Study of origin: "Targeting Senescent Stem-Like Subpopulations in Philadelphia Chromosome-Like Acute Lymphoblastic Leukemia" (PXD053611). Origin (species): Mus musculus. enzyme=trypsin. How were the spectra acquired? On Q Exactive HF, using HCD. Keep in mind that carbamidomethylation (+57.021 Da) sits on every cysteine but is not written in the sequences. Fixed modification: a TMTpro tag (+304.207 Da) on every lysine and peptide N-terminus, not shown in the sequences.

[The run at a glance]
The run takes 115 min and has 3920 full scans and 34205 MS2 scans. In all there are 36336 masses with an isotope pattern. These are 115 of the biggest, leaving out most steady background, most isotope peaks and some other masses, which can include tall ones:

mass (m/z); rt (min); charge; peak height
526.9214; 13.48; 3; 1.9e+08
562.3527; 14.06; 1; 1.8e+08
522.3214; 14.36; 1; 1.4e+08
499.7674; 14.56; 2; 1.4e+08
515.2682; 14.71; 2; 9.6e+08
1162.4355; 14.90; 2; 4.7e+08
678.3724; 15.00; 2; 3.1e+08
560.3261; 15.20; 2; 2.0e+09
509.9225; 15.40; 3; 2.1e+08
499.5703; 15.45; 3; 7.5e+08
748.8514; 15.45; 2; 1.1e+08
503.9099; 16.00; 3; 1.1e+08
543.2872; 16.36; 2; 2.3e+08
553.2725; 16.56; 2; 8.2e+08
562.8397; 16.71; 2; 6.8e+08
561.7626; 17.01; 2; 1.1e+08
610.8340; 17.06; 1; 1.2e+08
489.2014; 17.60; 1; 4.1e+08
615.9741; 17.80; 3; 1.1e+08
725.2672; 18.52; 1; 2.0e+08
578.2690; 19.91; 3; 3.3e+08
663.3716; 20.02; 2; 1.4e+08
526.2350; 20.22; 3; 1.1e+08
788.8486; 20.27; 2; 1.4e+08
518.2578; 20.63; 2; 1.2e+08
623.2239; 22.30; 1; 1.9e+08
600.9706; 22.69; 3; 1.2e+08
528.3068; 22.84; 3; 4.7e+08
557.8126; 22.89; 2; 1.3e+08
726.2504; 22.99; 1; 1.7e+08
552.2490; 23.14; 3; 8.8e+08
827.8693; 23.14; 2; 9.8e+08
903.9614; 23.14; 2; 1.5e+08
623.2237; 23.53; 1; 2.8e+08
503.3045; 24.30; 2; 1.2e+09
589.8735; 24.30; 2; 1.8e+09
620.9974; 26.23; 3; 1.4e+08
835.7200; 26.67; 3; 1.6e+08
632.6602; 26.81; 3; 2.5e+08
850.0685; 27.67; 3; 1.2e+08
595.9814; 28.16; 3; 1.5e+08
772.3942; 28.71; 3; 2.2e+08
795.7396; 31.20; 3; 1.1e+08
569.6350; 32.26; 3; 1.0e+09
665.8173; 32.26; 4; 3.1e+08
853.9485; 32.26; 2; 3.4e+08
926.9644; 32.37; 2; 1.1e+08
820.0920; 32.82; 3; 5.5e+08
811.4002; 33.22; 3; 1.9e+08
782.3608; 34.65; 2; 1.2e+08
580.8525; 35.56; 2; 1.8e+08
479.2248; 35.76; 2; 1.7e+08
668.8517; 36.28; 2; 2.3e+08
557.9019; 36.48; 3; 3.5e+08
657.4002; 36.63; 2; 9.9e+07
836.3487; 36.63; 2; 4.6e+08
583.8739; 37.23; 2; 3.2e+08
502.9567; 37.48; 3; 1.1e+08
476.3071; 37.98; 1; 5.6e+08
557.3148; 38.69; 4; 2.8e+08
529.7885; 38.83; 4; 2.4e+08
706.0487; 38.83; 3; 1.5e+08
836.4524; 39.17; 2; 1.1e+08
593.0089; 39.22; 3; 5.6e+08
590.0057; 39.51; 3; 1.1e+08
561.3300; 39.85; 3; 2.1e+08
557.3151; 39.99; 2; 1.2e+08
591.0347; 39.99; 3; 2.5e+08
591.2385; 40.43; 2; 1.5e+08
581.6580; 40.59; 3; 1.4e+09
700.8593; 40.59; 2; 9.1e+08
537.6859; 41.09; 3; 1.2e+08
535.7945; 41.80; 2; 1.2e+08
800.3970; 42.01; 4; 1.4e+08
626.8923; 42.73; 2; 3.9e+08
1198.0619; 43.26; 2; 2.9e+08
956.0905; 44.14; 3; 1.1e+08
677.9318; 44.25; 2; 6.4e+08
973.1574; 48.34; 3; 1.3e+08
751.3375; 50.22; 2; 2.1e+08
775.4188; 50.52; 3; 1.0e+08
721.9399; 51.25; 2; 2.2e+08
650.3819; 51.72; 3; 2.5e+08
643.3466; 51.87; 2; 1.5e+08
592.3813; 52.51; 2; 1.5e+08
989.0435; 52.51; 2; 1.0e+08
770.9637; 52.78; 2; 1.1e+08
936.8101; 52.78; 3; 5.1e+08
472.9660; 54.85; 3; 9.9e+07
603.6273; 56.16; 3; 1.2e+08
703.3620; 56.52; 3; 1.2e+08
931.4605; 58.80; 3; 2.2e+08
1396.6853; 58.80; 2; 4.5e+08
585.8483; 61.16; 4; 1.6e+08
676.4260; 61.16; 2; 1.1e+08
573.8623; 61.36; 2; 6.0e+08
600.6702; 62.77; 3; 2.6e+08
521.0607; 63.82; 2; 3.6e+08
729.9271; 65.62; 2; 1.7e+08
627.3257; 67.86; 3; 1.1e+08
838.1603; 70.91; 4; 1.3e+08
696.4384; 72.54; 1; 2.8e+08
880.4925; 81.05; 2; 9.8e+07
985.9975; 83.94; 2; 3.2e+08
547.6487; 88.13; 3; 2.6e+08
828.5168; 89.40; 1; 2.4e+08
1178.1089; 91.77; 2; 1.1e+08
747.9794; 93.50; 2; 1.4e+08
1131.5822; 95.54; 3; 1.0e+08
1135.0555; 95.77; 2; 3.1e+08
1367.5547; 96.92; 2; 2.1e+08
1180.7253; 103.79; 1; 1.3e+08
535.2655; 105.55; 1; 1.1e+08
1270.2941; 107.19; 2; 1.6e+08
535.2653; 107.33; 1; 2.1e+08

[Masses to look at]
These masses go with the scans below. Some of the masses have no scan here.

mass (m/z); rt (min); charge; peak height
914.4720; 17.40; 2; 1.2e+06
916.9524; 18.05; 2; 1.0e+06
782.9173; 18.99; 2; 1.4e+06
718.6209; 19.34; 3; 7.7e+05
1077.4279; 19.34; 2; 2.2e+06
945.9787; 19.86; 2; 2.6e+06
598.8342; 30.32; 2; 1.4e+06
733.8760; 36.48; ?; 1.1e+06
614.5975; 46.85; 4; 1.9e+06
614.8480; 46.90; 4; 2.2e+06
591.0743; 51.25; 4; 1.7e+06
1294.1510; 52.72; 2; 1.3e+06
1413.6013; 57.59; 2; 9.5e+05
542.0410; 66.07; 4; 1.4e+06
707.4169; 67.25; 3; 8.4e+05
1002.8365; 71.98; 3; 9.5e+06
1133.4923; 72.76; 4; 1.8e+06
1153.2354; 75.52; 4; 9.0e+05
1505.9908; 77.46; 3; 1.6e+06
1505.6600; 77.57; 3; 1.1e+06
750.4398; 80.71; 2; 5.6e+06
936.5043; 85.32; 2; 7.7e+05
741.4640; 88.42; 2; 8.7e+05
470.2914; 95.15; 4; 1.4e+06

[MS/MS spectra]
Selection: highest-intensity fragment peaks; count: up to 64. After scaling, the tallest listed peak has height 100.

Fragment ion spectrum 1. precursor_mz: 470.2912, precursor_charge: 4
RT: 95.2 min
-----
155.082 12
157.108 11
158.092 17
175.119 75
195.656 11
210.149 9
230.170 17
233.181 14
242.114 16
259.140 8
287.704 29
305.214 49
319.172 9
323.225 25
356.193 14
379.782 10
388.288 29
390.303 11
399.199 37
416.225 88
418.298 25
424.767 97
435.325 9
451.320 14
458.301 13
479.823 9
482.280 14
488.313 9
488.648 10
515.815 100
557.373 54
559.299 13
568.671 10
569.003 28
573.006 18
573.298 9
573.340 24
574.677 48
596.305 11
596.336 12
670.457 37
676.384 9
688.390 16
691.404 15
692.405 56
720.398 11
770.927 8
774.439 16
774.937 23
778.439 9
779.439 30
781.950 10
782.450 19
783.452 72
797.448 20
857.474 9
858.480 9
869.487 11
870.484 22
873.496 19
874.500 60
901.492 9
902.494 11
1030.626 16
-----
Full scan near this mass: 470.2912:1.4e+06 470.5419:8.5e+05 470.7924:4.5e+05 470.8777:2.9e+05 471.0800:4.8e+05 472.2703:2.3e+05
Assigned peaks: 175.119 is y(1), 319.172 is y(3), 416.225 is y(4), 424.767 is y(5)^2, 482.280 is y(6)^2, 596.336 is y(8)^2, 418.298 is b(1), 287.704 is b(2)^2, 458.301 is b(5)^2, 1030.626 is b(6), 515.815 is b(6)^2, 488.313 is b(7)^3, 157.108 is y(1)-H2O, 158.092 is y(1)-NH3, 399.199 is y(4)-NH3, 557.373 is b(2)-NH3, 670.457 is b(3)-NH3, 390.303 is a(1), 155.082 is internal PG, 242.114 is internal PGS, 305.214 is intact tag, 488.648 is b(7)^3 13C
Best hit: IRLVEDKPGSR 99%

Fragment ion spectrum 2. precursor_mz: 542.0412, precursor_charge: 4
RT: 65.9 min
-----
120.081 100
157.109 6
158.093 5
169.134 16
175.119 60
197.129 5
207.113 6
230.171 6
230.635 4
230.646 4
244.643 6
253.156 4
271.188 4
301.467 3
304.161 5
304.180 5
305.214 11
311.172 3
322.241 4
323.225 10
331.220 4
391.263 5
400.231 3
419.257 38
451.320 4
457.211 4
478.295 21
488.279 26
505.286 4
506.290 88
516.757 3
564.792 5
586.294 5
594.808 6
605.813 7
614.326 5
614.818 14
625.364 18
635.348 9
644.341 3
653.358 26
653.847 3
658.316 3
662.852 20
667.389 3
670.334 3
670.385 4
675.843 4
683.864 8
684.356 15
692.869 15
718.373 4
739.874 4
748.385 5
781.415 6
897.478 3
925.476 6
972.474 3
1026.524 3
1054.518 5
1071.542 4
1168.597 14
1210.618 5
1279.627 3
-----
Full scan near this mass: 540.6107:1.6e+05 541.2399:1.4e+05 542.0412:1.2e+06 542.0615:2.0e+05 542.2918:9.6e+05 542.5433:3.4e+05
Assigned peaks: 175.119 is y(1), 331.220 is y(2), 230.635 is y(3)^2, 594.808 is y(9)^2, 644.341 is y(10)^2, 692.869 is y(11)^2, 419.257 is b(1), 506.290 is b(2), 653.358 is b(3), 781.415 is b(4), 157.109 is y(1)-H2O, 158.093 is y(1)-NH3, 586.294 is y(9)-NH3^2, 683.864 is y(11)-H2O^2, 684.356 is y(11)-NH3^2, 748.385 is y(12)-NH3^2, 488.279 is b(2)-H2O, 635.348 is b(3)-H2O, 391.263 is a(1), 478.295 is a(2), 625.364 is a(3), 169.134 is internal PV-CO, 197.129 is internal PV, 311.172 is internal PVN, 667.389 is internal PVNSLR, 120.081 is imm(F), 305.214 is intact tag
Best hit: NSFQPVNSLREEERR 99%

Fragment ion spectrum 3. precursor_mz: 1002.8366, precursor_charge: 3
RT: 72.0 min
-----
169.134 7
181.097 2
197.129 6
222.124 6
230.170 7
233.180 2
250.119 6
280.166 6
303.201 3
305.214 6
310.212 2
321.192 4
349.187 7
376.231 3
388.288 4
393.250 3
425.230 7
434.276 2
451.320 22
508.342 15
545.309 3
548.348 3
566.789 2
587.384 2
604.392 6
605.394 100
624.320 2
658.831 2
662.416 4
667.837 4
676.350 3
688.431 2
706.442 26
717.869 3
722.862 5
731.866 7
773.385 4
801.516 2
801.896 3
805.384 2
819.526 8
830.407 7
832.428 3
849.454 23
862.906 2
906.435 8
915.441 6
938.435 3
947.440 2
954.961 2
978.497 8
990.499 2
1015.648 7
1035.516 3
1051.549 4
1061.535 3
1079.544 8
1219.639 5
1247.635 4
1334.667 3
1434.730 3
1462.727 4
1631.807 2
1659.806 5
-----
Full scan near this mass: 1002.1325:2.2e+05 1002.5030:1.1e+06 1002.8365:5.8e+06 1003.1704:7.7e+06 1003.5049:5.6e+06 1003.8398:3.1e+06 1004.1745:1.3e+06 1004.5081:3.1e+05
Assigned peaks: 451.320 is y(1), 508.342 is y(2), 605.394 is y(3), 303.201 is y(3)^2, 706.442 is y(4), 819.526 is y(5), 1015.648 is y(7), 548.348 is b(2), 849.454 is b(4), 425.230 is b(4)^2, 978.497 is b(5), 1079.544 is b(6), 1247.635 is b(8), 624.320 is b(8)^2, 1334.667 is b(9), 667.837 is b(9)^2, 1462.727 is b(10), 731.866 is b(10)^2, 805.384 is b(11)^2, 587.384 is y(3)-H2O, 688.431 is y(4)-H2O, 801.516 is y(5)-H2O, 832.428 is b(4)-NH3, 1061.535 is b(6)-H2O, 658.831 is b(9)-H2O^2, 722.862 is b(10)-H2O^2, 1659.806 is b(13)-CH4SO, 947.440 is b(15)-H3PO4^2, 1051.549 is a(6), 1219.639 is a(8), 1434.730 is a(10), 169.134 is internal PV-CO, 197.129 is internal PV, 310.212 is internal PVL, 305.214 is intact tag
Best hit: SRWDETPASQM(+15.99)GGST(+79.97)PVLTPGK 75%; SRWDETPASQM(+15.99)GGS(+79.97)TPVLTPGK 20%
Positional isomers that this scan does not fully resolve.

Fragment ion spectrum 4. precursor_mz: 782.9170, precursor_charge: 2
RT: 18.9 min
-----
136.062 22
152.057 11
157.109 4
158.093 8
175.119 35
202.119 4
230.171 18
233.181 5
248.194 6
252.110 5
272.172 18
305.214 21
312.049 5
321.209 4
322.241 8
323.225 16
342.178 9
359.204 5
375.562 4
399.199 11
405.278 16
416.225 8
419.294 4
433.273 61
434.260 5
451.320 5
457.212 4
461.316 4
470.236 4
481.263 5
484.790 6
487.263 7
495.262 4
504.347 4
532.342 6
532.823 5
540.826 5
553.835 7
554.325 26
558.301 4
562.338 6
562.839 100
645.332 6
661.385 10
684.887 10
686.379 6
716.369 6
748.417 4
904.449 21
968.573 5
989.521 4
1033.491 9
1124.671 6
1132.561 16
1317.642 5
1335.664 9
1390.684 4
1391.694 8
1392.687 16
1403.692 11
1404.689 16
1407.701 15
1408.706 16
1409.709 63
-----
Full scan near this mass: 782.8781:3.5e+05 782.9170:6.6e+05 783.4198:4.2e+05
Assigned peaks: 175.119 is y(1), 359.204 is y(3), 416.225 is y(4), 487.263 is y(5), 558.301 is y(6), 645.332 is y(7), 716.369 is y(8), 904.449 is y(10), 1033.491 is y(11), 1132.561 is y(12), 433.273 is b(1), 532.342 is b(2), 661.385 is b(3), 748.417 is b(4), 157.109 is y(1)-H2O, 158.093 is y(1)-NH3, 342.178 is y(3)-NH3, 399.199 is y(4)-NH3, 470.236 is y(5)-NH3, 989.521 is b(7)-H2O, 405.278 is a(1), 504.347 is a(2), 305.214 is intact tag
Best hit: QVESTASAAGPSR 99%

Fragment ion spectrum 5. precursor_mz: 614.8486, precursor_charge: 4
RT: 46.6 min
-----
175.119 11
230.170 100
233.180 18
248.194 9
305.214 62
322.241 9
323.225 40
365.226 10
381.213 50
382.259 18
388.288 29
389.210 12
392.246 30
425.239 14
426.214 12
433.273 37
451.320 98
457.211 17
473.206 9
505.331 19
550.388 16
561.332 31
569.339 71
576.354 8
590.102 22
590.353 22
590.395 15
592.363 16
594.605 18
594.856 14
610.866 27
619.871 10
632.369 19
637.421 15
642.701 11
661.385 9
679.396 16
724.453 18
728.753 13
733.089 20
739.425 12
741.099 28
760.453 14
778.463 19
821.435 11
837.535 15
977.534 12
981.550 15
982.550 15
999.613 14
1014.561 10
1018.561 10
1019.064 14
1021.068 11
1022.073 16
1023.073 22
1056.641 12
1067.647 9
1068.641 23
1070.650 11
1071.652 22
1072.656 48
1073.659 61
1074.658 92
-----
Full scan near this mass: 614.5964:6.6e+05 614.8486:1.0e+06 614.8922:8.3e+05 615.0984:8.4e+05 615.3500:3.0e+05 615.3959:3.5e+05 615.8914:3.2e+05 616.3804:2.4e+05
Assigned peaks: 451.320 is y(1), 382.259 is y(4)^2, 569.339 is y(7)^2, 433.273 is b(1), 561.332 is b(2), 632.369 is b(3), 576.354 is b(5)^2, 590.395 is y(2)-NH3, 610.866 is b(6)-H3PO4^2, 590.102 is parent-H3PO4^4, 305.214 is intact tag, 590.353 is parent-H3PO4^4 13C
Best hit: QQASKS(+79.97)PYNGVRK via the M+1 peak 75%; QQASKSPY(+79.97)NGVRK via the M+1 peak 5%; something else 20%
Positional isomers that this scan does not fully resolve.

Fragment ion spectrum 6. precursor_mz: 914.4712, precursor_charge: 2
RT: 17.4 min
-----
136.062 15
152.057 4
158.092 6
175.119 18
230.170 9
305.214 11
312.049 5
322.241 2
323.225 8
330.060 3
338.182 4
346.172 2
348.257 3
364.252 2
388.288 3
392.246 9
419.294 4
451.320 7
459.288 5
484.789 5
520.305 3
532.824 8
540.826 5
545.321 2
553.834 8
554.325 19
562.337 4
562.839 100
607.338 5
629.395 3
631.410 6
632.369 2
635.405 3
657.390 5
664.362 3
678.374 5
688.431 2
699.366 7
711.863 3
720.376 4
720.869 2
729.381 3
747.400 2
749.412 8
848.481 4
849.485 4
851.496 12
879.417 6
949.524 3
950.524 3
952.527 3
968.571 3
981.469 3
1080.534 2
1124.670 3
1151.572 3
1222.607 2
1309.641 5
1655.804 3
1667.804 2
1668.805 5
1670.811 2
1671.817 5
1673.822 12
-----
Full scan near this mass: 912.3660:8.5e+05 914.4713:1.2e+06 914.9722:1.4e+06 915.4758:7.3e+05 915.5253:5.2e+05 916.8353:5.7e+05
Assigned peaks: 175.119 is y(1), 879.417 is y(9), 392.246 is b(1), 520.305 is b(2), 607.338 is b(3), 678.374 is b(4), 749.412 is b(5), 848.481 is b(6), 949.524 is b(7), 158.092 is y(1)-NH3, 364.252 is a(1), 305.214 is intact tag, 849.485 is b(6) 13C, 950.524 is b(7) 13C
Best hit: SQSAAVTPSSSTSSAR 99%

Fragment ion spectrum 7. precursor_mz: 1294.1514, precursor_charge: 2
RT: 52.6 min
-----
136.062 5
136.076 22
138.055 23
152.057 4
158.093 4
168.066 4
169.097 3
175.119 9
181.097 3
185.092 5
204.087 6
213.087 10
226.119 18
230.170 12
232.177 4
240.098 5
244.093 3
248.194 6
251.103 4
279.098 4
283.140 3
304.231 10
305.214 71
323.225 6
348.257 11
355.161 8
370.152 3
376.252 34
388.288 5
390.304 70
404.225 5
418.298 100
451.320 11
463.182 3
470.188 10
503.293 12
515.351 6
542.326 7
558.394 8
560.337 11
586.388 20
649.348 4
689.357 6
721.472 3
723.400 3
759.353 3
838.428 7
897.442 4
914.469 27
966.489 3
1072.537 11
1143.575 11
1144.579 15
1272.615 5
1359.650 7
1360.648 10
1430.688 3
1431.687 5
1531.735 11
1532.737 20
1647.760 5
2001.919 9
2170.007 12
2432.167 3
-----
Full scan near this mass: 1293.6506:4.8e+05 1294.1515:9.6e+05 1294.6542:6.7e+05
Assigned peaks: 175.119 is y(1), 404.225 is y(3), 503.293 is y(4), 689.357 is y(6), 914.469 is y(8), 1072.537 is y(10), 1143.575 is y(11), 1272.615 is y(12), 1359.650 is y(13), 1430.688 is y(14), 1531.735 is y(15), 418.298 is b(1), 515.351 is b(2), 586.388 is b(3), 158.093 is y(1)-NH3, 897.442 is y(8)-NH3, 390.304 is a(1), 558.394 is a(3), 169.097 is internal PA, 226.119 is internal PQ, 283.140 is internal PQG, 355.161 is internal PQE, 470.188 is internal PQED, 305.214 is intact tag, 1144.579 is y(11) 13C, 1360.648 is y(13) 13C, 1431.687 is y(14) 13C, 1532.737 is y(15) 13C
Best hit: LPAPQEDTASEAGTPQGEVQTR via the M+1 peak 45%; LPAPQ(+0.98)EDTASEAGTPQGEVQTR 35%; something else 20%
The extra dalton could be deamidation or an isotope peak.

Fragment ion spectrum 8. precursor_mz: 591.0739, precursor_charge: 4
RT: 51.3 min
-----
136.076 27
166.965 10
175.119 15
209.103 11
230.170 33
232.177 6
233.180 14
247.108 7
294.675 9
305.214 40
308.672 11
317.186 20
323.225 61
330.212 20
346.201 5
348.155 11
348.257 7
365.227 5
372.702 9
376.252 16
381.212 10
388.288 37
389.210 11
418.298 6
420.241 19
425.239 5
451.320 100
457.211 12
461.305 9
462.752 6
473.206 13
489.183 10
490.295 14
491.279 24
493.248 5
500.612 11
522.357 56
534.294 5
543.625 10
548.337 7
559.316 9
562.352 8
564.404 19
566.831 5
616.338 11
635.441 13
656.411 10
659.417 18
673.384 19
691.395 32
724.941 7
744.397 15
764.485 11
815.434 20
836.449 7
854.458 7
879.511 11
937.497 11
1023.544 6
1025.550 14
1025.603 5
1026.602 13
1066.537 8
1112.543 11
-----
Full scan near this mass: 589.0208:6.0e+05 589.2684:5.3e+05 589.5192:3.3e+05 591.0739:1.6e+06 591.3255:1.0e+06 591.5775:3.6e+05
Assigned peaks: 451.320 is y(1), 564.404 is y(2), 635.441 is y(3), 764.485 is y(4), 879.511 is y(5), 656.411 is y(6)^2, 724.941 is y(7)^2, 376.252 is b(1), 490.295 is b(2), 559.316 is b(3)-H3PO4, 616.338 is b(4)-H3PO4, 744.397 is b(5)-H3PO4, 815.434 is b(6)-H3PO4, 348.257 is a(1), 305.214 is intact tag
Best hit: ANS(+79.97)GQAHKDEALK 99%

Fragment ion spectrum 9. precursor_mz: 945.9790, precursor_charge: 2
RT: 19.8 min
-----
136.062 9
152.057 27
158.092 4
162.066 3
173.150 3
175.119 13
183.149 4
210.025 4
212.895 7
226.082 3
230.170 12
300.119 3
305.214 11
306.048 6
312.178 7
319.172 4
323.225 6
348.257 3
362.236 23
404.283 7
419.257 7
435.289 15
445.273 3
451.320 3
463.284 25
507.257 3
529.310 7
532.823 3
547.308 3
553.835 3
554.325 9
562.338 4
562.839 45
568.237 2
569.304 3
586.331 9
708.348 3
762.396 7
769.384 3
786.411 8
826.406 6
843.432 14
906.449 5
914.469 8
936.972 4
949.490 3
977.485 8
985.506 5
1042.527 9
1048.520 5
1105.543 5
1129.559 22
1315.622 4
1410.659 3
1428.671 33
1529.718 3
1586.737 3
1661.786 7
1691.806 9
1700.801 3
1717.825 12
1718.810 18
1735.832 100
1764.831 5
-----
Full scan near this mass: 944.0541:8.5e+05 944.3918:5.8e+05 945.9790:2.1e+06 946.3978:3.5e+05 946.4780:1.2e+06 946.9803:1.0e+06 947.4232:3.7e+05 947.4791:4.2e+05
Assigned peaks: 175.119 is y(1), 319.172 is y(3), 529.310 is y(5), 586.331 is y(6), 786.411 is y(8), 843.432 is y(9), 914.469 is y(10), 985.506 is y(11), 1042.527 is y(12), 1129.559 is y(13), 1315.622 is y(15), 1428.671 is y(16), 1529.718 is y(17), 362.236 is b(1), 463.284 is b(2), 762.396 is b(5), 906.449 is b(7), 977.485 is b(8), 1048.520 is b(9), 1105.543 is b(10), 158.092 is y(1)-NH3, 569.304 is y(6)-NH3, 769.384 is y(8)-NH3, 826.406 is y(9)-NH3, 1410.659 is y(16)-H2O, 445.273 is b(2)-H2O, 435.289 is a(2), 949.490 is a(8), 936.972 is parent-H2O^2, 300.119 is internal P(+15.99)GE, 305.214 is intact tag
Best hit: GTP(+15.99)GESGAAGP(+15.99)SGPIGSR 75%; something else 25%

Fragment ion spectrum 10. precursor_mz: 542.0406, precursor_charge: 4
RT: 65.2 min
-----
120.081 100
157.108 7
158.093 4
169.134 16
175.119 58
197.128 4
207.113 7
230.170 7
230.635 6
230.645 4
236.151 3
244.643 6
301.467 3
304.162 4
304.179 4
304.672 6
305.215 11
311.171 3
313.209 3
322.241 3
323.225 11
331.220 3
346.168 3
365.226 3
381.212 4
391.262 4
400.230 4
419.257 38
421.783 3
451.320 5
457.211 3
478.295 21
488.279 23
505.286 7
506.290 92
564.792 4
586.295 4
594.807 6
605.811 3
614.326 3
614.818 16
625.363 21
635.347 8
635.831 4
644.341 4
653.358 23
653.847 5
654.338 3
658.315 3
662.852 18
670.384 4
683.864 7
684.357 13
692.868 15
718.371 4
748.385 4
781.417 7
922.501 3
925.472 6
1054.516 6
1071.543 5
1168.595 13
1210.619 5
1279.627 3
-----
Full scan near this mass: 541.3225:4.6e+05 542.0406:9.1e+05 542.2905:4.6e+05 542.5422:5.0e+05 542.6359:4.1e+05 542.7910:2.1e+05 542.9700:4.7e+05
Same precursor as scan 2. The peaks in common include scan 2's b(3), b(4), y(1), y(2), y(3)^2, y(9)^2, y(10)^2 and y(11)^2.
Assigned peaks: 175.119 is y(1), 331.220 is y(2), 230.635 is y(3)^2, 594.807 is y(9)^2, 644.341 is y(10)^2, 692.868 is y(11)^2, 419.257 is b(1), 506.290 is b(2), 653.358 is b(3), 781.417 is b(4), 157.108 is y(1)-H2O, 158.093 is y(1)-NH3, 313.209 is y(2)-H2O, 586.295 is y(9)-NH3^2, 635.831 is y(10)-NH3^2, 683.864 is y(11)-H2O^2, 684.357 is y(11)-NH3^2, 748.385 is y(12)-NH3^2, 488.279 is b(2)-H2O, 635.347 is b(3)-H2O, 391.262 is a(1), 478.295 is a(2), 625.363 is a(3), 169.134 is internal PV-CO, 197.128 is internal PV, 311.171 is internal PVN, 120.081 is imm(F), 305.215 is intact tag
Best hit: NSFQPVNSLREEERR 99%

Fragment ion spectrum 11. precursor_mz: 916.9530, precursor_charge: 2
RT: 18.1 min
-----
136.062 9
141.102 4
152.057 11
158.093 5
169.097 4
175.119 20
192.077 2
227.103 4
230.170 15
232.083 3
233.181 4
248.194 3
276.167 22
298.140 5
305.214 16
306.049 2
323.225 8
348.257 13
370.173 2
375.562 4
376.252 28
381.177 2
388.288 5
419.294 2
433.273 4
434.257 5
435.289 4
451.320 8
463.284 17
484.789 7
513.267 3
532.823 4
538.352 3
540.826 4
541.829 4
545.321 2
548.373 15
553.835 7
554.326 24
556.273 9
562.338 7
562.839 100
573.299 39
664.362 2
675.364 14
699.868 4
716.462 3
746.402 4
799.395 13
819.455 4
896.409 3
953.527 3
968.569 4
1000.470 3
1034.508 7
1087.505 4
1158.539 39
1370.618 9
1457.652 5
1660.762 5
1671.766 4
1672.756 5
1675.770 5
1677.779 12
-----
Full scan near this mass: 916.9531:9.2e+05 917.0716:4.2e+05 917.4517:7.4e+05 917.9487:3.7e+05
Assigned peaks: 175.119 is y(1), 276.167 is y(2), 573.299 is y(5), 799.395 is y(7), 1000.470 is y(9), 1087.505 is y(10), 1158.539 is y(11), 1370.618 is y(13), 1457.652 is y(14), 376.252 is b(1), 463.284 is b(2), 675.364 is b(4), 746.402 is b(5), 1034.508 is b(8), 158.093 is y(1)-NH3, 556.273 is y(5)-NH3, 896.409 is y(8)-NH3, 348.257 is a(1), 435.289 is a(2), 141.102 is internal PA-CO, 169.097 is internal PA, 227.103 is internal PE, 298.140 is internal EPA, 305.214 is intact tag
Best hit: ASPDASSNPEPAETR 99%

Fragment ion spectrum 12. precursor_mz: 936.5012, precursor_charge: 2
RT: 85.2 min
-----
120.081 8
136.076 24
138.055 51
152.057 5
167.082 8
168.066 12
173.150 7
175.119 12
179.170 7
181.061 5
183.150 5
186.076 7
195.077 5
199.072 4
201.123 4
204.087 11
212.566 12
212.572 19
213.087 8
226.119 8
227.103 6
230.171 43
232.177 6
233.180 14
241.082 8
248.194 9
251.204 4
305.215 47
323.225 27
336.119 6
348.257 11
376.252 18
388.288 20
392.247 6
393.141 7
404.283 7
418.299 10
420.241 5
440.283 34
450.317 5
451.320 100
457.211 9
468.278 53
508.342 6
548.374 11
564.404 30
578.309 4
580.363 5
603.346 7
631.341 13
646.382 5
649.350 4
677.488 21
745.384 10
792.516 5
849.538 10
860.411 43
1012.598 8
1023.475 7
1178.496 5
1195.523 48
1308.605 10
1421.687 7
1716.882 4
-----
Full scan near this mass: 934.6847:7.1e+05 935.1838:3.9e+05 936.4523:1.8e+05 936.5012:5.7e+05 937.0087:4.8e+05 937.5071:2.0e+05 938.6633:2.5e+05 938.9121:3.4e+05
Assigned peaks: 451.320 is y(1), 564.404 is y(2), 677.488 is y(3), 792.516 is y(4), 849.538 is y(5), 1012.598 is y(6), 468.278 is b(1), 631.341 is b(2), 745.384 is b(3), 860.411 is b(4), 1023.475 is b(5), 1195.523 is b(7), 1308.605 is b(8), 1421.687 is b(9), 1178.496 is b(7)-NH3, 440.283 is a(1), 603.346 is a(2), 336.119 is internal DYG, 393.141 is internal YND, 136.076 is imm(Y), 305.215 is intact tag
Best hit: YYNDYGDIIK 90%

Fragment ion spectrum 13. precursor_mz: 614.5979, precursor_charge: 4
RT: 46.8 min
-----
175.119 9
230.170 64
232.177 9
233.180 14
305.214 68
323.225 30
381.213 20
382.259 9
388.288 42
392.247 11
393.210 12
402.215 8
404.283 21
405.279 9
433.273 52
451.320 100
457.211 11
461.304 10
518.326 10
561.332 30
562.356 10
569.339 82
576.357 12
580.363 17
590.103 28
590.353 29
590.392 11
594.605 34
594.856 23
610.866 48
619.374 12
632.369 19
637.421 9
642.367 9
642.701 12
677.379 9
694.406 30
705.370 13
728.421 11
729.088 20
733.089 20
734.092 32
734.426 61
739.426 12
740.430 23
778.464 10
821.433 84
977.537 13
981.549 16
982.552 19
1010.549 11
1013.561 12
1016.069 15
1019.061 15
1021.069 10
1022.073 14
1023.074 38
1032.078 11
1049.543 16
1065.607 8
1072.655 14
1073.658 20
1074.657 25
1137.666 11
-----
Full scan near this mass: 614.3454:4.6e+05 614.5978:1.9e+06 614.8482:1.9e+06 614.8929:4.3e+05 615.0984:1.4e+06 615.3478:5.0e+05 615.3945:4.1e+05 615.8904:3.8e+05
Assigned peaks: 451.320 is y(1), 382.259 is y(4)^2, 1137.666 is y(7), 569.339 is y(7)^2, 433.273 is b(1), 561.332 is b(2), 632.369 is b(3), 576.357 is b(5)^2, 590.392 is y(2)-NH3, 610.866 is b(6)-H3PO4^2, 405.279 is a(1), 590.103 is parent-H3PO4^4, 305.214 is intact tag, 590.353 is parent-H3PO4^4 13C
Best hit: QQASKS(+79.97)PYNGVRK 98%

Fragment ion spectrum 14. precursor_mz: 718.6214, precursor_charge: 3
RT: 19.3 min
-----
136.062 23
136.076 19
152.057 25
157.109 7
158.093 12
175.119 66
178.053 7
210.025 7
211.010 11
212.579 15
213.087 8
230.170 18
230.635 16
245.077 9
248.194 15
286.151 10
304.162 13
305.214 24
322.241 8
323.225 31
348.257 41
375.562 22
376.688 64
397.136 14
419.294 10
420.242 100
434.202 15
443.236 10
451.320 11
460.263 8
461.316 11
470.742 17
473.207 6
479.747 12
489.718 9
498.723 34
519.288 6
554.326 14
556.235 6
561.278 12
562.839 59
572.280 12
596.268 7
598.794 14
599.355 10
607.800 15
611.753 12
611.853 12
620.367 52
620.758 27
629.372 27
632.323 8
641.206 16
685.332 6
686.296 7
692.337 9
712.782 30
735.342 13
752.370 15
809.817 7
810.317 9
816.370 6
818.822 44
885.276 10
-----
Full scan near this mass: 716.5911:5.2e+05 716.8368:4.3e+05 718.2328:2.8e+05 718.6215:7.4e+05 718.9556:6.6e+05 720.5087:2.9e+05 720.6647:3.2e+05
Assigned peaks: 175.119 is y(1), 304.162 is y(2), 460.263 is y(3), 230.635 is y(3)^2, 752.370 is y(5), 376.688 is y(5)^2, 434.202 is y(6)^2, 498.723 is y(7)^2, 556.235 is y(8)^2, 620.758 is y(9)^2, 420.242 is b(1), 632.323 is b(3), 157.109 is y(1)-H2O, 158.093 is y(1)-NH3, 286.151 is y(2)-H2O, 443.236 is y(3)-NH3, 572.280 is y(4)-NH3, 735.342 is y(5)-NH3, 489.718 is y(7)-H2O^2, 611.753 is y(9)-H2O^2, 712.782 is y(11)-H3PO4^2, 818.822 is y(13)-H3PO4^2, 816.370 is b(5)-H3PO4, 213.087 is internal PD, 245.077 is internal DE, 136.076 is imm(Y), 305.214 is intact tag
Best hit: DPDS(+79.97)DEDEDYERER 99%

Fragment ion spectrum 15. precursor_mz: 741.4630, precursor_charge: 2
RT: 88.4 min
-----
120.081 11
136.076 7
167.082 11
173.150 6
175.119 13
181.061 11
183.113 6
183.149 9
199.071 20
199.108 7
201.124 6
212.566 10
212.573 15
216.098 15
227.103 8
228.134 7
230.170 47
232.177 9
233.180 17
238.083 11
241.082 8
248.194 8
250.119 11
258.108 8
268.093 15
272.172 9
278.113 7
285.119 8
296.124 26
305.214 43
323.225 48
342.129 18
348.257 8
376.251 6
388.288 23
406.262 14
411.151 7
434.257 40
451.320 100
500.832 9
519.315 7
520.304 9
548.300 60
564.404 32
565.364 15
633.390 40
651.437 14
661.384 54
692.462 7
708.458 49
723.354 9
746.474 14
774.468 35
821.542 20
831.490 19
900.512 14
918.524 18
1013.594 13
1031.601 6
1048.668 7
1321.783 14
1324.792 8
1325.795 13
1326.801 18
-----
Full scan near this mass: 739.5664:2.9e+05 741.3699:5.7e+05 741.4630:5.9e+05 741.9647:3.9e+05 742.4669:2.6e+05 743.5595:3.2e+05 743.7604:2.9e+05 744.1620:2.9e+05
Assigned peaks: 451.320 is y(1), 564.404 is y(2), 651.437 is y(3), 708.458 is y(4), 821.542 is y(5), 1048.668 is y(7), 434.257 is b(1), 548.300 is b(2), 661.384 is b(3), 774.468 is b(4), 831.490 is b(5), 918.524 is b(6), 1031.601 is b(7), 900.512 is b(6)-H2O, 1013.594 is b(7)-H2O, 406.262 is a(1), 520.304 is a(2), 633.390 is a(3), 746.474 is a(4), 183.113 is internal SI-H2O, 201.124 is internal SI, 228.134 is internal NL, 305.214 is intact tag
Best hit: ENLLGSIK 99%

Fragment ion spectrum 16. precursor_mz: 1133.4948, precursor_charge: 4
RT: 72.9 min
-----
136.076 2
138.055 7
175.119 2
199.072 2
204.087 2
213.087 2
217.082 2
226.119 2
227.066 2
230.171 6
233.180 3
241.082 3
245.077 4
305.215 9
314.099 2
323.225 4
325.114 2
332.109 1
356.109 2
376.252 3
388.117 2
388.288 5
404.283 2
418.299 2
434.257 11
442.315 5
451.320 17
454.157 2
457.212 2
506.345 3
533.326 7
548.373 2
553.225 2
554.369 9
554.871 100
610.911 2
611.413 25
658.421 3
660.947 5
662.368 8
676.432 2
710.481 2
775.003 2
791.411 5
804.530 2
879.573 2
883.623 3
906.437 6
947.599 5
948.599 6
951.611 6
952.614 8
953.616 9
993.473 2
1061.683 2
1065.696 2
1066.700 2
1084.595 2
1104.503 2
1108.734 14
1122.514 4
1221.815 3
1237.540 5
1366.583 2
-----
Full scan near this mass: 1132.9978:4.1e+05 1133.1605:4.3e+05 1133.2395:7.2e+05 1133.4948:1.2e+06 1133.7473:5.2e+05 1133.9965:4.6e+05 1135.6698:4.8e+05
Assigned peaks: 451.320 is y(1), 883.623 is y(2), 442.315 is y(2)^2, 506.345 is y(3)^2, 1108.734 is y(4), 554.871 is y(4)^2, 1221.815 is y(5), 611.413 is y(5)^2, 660.947 is y(6)^2, 710.481 is y(7)^2, 775.003 is y(8)^2, 434.257 is b(1), 533.326 is b(2), 662.368 is b(3), 791.411 is b(4), 906.437 is b(5), 993.473 is b(6), 1122.514 is b(7), 1237.540 is b(8), 1366.583 is b(9), 1104.503 is b(7)-H2O, 199.072 is internal SE-H2O, 217.082 is internal SE, 226.119 is internal PQ, 227.066 is internal ED-H2O, 245.077 is internal ED, 314.099 is internal EDS-H2O, 332.109 is internal EDS, 658.421 is internal PQK, 305.215 is intact tag
Best hit: EVEEDSEDEEM(+15.99)S(+79.97)EDEDDS(+79.97)SGEEEVVIPQKK via the M+1 peak 35%; EVEEDSEDEEM(+15.99)SEDEDDS(+79.97)S(+79.97)GEEEVVIPQKK via the M+1 peak 30%; EVEEDSEDEEM(+15.99)S(+79.97)EDEDDSS(+79.97)GEEEVVIPQKK via the M+1 peak 30%
Positional isomers that this scan does not fully resolve.

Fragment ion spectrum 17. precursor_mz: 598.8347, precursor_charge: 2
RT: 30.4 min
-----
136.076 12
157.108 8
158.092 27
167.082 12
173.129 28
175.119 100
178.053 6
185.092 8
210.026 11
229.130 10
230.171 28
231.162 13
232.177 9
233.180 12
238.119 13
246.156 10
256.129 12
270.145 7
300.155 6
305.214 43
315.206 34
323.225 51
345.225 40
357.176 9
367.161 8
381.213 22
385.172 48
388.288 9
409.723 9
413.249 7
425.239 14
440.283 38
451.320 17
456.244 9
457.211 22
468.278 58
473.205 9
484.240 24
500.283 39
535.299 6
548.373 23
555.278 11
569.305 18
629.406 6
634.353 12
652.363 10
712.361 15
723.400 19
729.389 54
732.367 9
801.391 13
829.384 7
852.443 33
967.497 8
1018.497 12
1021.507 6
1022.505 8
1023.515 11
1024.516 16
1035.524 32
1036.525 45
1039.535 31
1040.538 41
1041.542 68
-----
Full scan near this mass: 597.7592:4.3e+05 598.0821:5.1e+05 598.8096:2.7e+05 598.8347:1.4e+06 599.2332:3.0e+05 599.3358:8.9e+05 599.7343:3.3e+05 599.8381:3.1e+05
Assigned peaks: 175.119 is y(1), 246.156 is y(2), 345.225 is y(3), 729.389 is y(7), 468.278 is b(1), 652.363 is b(3), 723.400 is b(4), 852.443 is b(5), 157.108 is y(1)-H2O, 158.092 is y(1)-NH3, 229.130 is y(2)-NH3, 712.361 is y(7)-NH3, 634.353 is b(3)-H2O, 440.283 is a(1), 238.119 is internal PSA-H2O, 256.129 is internal PSA, 300.155 is internal AEV, 385.172 is internal PSAE, 484.240 is internal PSAEV, 555.278 is internal PSAEVA, 136.076 is imm(Y), 305.214 is intact tag
Best hit: YPSAEVAR 99%

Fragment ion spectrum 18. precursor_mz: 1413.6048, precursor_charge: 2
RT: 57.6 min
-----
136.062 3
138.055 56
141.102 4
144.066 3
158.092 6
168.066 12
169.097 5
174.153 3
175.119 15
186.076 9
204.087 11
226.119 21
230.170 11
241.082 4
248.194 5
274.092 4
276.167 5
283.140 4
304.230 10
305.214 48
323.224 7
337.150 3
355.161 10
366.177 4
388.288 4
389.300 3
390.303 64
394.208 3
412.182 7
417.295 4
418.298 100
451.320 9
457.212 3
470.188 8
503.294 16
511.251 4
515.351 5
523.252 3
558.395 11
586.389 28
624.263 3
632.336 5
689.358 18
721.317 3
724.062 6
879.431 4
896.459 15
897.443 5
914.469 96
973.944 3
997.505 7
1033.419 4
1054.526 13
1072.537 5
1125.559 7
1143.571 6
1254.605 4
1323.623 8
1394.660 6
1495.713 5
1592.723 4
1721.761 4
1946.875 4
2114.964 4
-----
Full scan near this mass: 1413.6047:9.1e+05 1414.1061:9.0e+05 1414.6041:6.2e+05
Assigned peaks: none
Best hit: unassigned

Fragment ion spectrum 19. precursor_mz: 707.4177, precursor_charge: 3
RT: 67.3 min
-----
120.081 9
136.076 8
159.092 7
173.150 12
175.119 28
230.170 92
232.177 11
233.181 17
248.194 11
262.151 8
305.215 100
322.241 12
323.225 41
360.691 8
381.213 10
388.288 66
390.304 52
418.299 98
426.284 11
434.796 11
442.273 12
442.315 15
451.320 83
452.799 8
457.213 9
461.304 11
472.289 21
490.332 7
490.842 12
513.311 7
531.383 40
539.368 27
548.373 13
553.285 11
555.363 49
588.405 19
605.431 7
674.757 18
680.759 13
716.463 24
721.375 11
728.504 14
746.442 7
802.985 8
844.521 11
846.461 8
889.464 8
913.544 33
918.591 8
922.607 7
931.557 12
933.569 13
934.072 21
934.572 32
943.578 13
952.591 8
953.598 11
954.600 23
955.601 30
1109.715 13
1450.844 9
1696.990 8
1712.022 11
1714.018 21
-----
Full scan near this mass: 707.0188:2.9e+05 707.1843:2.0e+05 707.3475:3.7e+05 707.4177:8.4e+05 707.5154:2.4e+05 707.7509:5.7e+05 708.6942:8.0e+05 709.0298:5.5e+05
Assigned peaks: 451.320 is y(1), 442.315 is y(2)^2, 1109.715 is y(4), 555.363 is y(4)^2, 418.299 is b(1), 531.383 is b(2), 588.405 is b(3), 716.463 is b(4), 844.521 is b(5), 746.442 is y(8)-H3PO4^2, 802.985 is y(9)-H3PO4^2, 913.544 is b(6)-H3PO4, 390.304 is a(1), 674.757 is parent-H3PO4^3, 305.215 is intact tag
Best hit: ILGQQS(+79.97)PEKK 99%

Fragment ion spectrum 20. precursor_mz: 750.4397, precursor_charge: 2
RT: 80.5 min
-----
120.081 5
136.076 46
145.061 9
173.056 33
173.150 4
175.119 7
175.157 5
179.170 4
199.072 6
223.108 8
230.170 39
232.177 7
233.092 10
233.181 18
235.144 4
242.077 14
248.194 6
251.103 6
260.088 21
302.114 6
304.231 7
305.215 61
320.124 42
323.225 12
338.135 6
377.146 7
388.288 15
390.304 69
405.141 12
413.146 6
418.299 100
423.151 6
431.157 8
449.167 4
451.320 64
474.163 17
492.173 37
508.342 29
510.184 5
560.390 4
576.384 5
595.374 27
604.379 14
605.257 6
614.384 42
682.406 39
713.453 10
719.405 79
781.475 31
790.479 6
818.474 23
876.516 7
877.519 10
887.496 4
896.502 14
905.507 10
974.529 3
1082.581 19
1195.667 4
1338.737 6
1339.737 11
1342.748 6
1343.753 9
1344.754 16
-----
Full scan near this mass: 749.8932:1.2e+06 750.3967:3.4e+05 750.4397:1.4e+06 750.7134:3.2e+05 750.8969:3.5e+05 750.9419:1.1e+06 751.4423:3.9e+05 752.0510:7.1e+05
Assigned peaks: 451.320 is y(1), 508.342 is y(2), 595.374 is y(3), 682.406 is y(4), 781.475 is y(5), 896.502 is y(6), 1082.581 is y(7), 418.299 is b(1), 604.379 is b(2), 719.405 is b(3), 818.474 is b(4), 905.507 is b(5), 887.496 is b(5)-H2O, 974.529 is b(6)-H2O, 390.304 is a(1), 576.384 is a(2), 790.479 is a(4), 145.061 is internal SG, 302.114 is internal WD, 305.215 is intact tag
Best hit: IWDVSSGK 99%

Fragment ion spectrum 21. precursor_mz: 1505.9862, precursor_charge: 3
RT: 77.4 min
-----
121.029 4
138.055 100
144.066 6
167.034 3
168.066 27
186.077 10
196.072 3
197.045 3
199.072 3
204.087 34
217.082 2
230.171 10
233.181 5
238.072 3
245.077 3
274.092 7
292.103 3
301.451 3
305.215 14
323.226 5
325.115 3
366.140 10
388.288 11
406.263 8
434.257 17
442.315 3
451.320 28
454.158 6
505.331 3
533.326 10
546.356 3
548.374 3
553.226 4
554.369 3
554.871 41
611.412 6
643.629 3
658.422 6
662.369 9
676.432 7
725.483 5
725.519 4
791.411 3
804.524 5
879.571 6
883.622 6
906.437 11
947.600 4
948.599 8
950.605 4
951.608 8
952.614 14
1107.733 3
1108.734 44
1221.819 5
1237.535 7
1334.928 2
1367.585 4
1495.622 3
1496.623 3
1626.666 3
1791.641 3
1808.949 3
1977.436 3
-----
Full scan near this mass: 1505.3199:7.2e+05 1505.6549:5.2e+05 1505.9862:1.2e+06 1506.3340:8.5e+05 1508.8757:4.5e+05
Assigned peaks: 451.320 is y(1), 883.622 is y(2), 442.315 is y(2)^2, 1108.734 is y(4), 554.871 is y(4)^2, 1221.819 is y(5), 611.412 is y(5)^2, 434.257 is b(1), 533.326 is b(2), 662.369 is b(3), 791.411 is b(4), 906.437 is b(5), 1237.535 is b(8), 1495.622 is b(10), 1626.666 is b(11), 546.356 is y(4)-NH3^2, 406.263 is a(1), 505.331 is a(2), 658.422 is internal PQK, 305.215 is intact tag, 1496.623 is b(10) 13C
Best hit: EVEEDSEDEEMS(+79.97)EDEDDS(+79.97)SGEEEVVIPQKK via the M+2 peak 35%; EVEEDSEDEEMSEDEDDS(+79.97)S(+79.97)GEEEVVIPQKK via the M+2 peak 25%; EVEEDSEDEEMS(+79.97)EDEDDSS(+79.97)GEEEVVIPQKK via the M+2 peak 25%
Positional isomers that this scan does not fully resolve.

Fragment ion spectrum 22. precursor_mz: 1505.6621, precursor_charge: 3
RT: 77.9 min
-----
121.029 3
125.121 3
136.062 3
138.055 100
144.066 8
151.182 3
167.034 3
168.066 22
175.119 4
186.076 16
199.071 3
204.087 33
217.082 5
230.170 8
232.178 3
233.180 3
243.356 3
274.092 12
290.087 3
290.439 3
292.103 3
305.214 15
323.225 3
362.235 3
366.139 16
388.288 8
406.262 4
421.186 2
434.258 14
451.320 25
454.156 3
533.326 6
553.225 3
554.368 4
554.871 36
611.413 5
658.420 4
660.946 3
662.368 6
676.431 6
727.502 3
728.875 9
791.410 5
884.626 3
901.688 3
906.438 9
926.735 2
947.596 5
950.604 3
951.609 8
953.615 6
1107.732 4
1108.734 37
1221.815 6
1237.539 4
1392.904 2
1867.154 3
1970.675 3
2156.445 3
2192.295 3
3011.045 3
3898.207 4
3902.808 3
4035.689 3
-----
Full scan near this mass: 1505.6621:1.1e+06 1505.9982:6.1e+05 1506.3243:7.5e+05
Assigned peaks: 451.320 is y(1), 1108.734 is y(4), 554.871 is y(4)^2, 1221.815 is y(5), 611.413 is y(5)^2, 660.946 is y(6)^2, 434.258 is b(1), 533.326 is b(2), 662.368 is b(3), 791.410 is b(4), 906.438 is b(5), 1237.539 is b(8), 406.262 is a(1), 658.420 is internal PQK, 305.214 is intact tag
Best hit: EVEEDSEDEEMS(+79.97)EDEDDS(+79.97)SGEEEVVIPQKK via the M+1 peak 30%; EVEEDSEDEEMSEDEDDS(+79.97)S(+79.97)GEEEVVIPQKK via the M+1 peak 25%; EVEEDSEDEEMS(+79.97)EDEDDSS(+79.97)GEEEVVIPQKK via the M+1 peak 25%; something else 20%
Positional isomers that this scan does not fully resolve.

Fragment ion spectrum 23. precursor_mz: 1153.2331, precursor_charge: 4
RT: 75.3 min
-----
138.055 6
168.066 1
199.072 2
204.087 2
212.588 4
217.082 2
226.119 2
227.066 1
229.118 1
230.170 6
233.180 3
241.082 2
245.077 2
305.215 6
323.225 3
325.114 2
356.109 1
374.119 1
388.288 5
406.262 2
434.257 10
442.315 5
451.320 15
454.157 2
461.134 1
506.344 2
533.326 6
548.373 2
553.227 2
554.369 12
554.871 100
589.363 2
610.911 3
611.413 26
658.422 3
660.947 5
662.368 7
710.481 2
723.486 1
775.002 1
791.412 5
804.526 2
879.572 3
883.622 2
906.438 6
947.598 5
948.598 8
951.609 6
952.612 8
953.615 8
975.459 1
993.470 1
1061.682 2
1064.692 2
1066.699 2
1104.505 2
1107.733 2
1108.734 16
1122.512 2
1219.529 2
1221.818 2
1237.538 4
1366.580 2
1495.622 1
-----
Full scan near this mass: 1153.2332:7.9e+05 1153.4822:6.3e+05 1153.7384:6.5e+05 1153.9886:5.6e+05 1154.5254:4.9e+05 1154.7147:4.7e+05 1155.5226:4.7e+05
Assigned peaks: 451.320 is y(1), 883.622 is y(2), 442.315 is y(2)^2, 506.344 is y(3)^2, 1108.734 is y(4), 554.871 is y(4)^2, 1221.818 is y(5), 611.413 is y(5)^2, 660.947 is y(6)^2, 710.481 is y(7)^2, 775.002 is y(8)^2, 434.257 is b(1), 533.326 is b(2), 662.368 is b(3), 791.412 is b(4), 906.438 is b(5), 993.470 is b(6), 1122.512 is b(7), 1237.538 is b(8), 1366.580 is b(9), 1495.622 is b(10), 975.459 is b(6)-H2O, 1104.505 is b(7)-H2O, 1219.529 is b(8)-H2O, 406.262 is a(1), 199.072 is internal SE-H2O, 217.082 is internal SE, 226.119 is internal PQ, 227.066 is internal ED-H2O, 229.118 is internal VE, 245.077 is internal ED, 356.109 is internal EED-H2O, 374.119 is internal EED, 658.422 is internal PQK, 305.215 is intact tag
Best hit: EVEEDSEDEEM(+15.99)S(+79.97)EDEDDS(+79.97)S(+79.97)GEEEVVIPQKK 85%; something else 15%

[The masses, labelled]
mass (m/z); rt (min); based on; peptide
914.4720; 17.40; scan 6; SQSAAVTPSSSTSSAR
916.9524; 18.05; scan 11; ASPDASSNPEPAETR
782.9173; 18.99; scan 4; QVESTASAAGPSR
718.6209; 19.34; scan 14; DPDS(+79.97)DEDEDYERER
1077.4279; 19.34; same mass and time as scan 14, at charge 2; DPDS(+79.97)DEDEDYERER
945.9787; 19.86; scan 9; GTP(+15.99)GESGAAGP(+15.99)SGPIGSR (uncertain)
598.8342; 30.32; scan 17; YPSAEVAR
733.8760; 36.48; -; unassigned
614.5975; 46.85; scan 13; QQASKS(+79.97)PYNGVRK
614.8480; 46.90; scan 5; QQASKS(+79.97)PYNGVRK via the M+1 peak (uncertain)
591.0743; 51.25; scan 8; ANS(+79.97)GQAHKDEALK
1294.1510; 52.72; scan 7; LPAPQEDTASEAGTPQGEVQTR via the M+1 peak (only a guess)
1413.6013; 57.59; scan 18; unassigned
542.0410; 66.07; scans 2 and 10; NSFQPVNSLREEERR
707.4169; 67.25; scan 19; ILGQQS(+79.97)PEKK
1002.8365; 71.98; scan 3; SRWDETPASQM(+15.99)GGST(+79.97)PVLTPGK (site uncertain)
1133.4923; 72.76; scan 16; EVEEDSEDEEM(+15.99)S(+79.97)EDEDDS(+79.97)SGEEEVVIPQKK via the M+1 peak (site uncertain)
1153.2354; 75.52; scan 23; EVEEDSEDEEM(+15.99)S(+79.97)EDEDDS(+79.97)S(+79.97)GEEEVVIPQKK
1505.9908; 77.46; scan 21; EVEEDSEDEEMS(+79.97)EDEDDS(+79.97)SGEEEVVIPQKK via the M+2 peak (site uncertain)
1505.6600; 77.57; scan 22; EVEEDSEDEEMS(+79.97)EDEDDS(+79.97)SGEEEVVIPQKK via the M+1 peak (site uncertain)
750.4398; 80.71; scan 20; IWDVSSGK
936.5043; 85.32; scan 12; YYNDYGDIIK
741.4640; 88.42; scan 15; ENLLGSIK
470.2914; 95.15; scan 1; IRLVEDKPGSR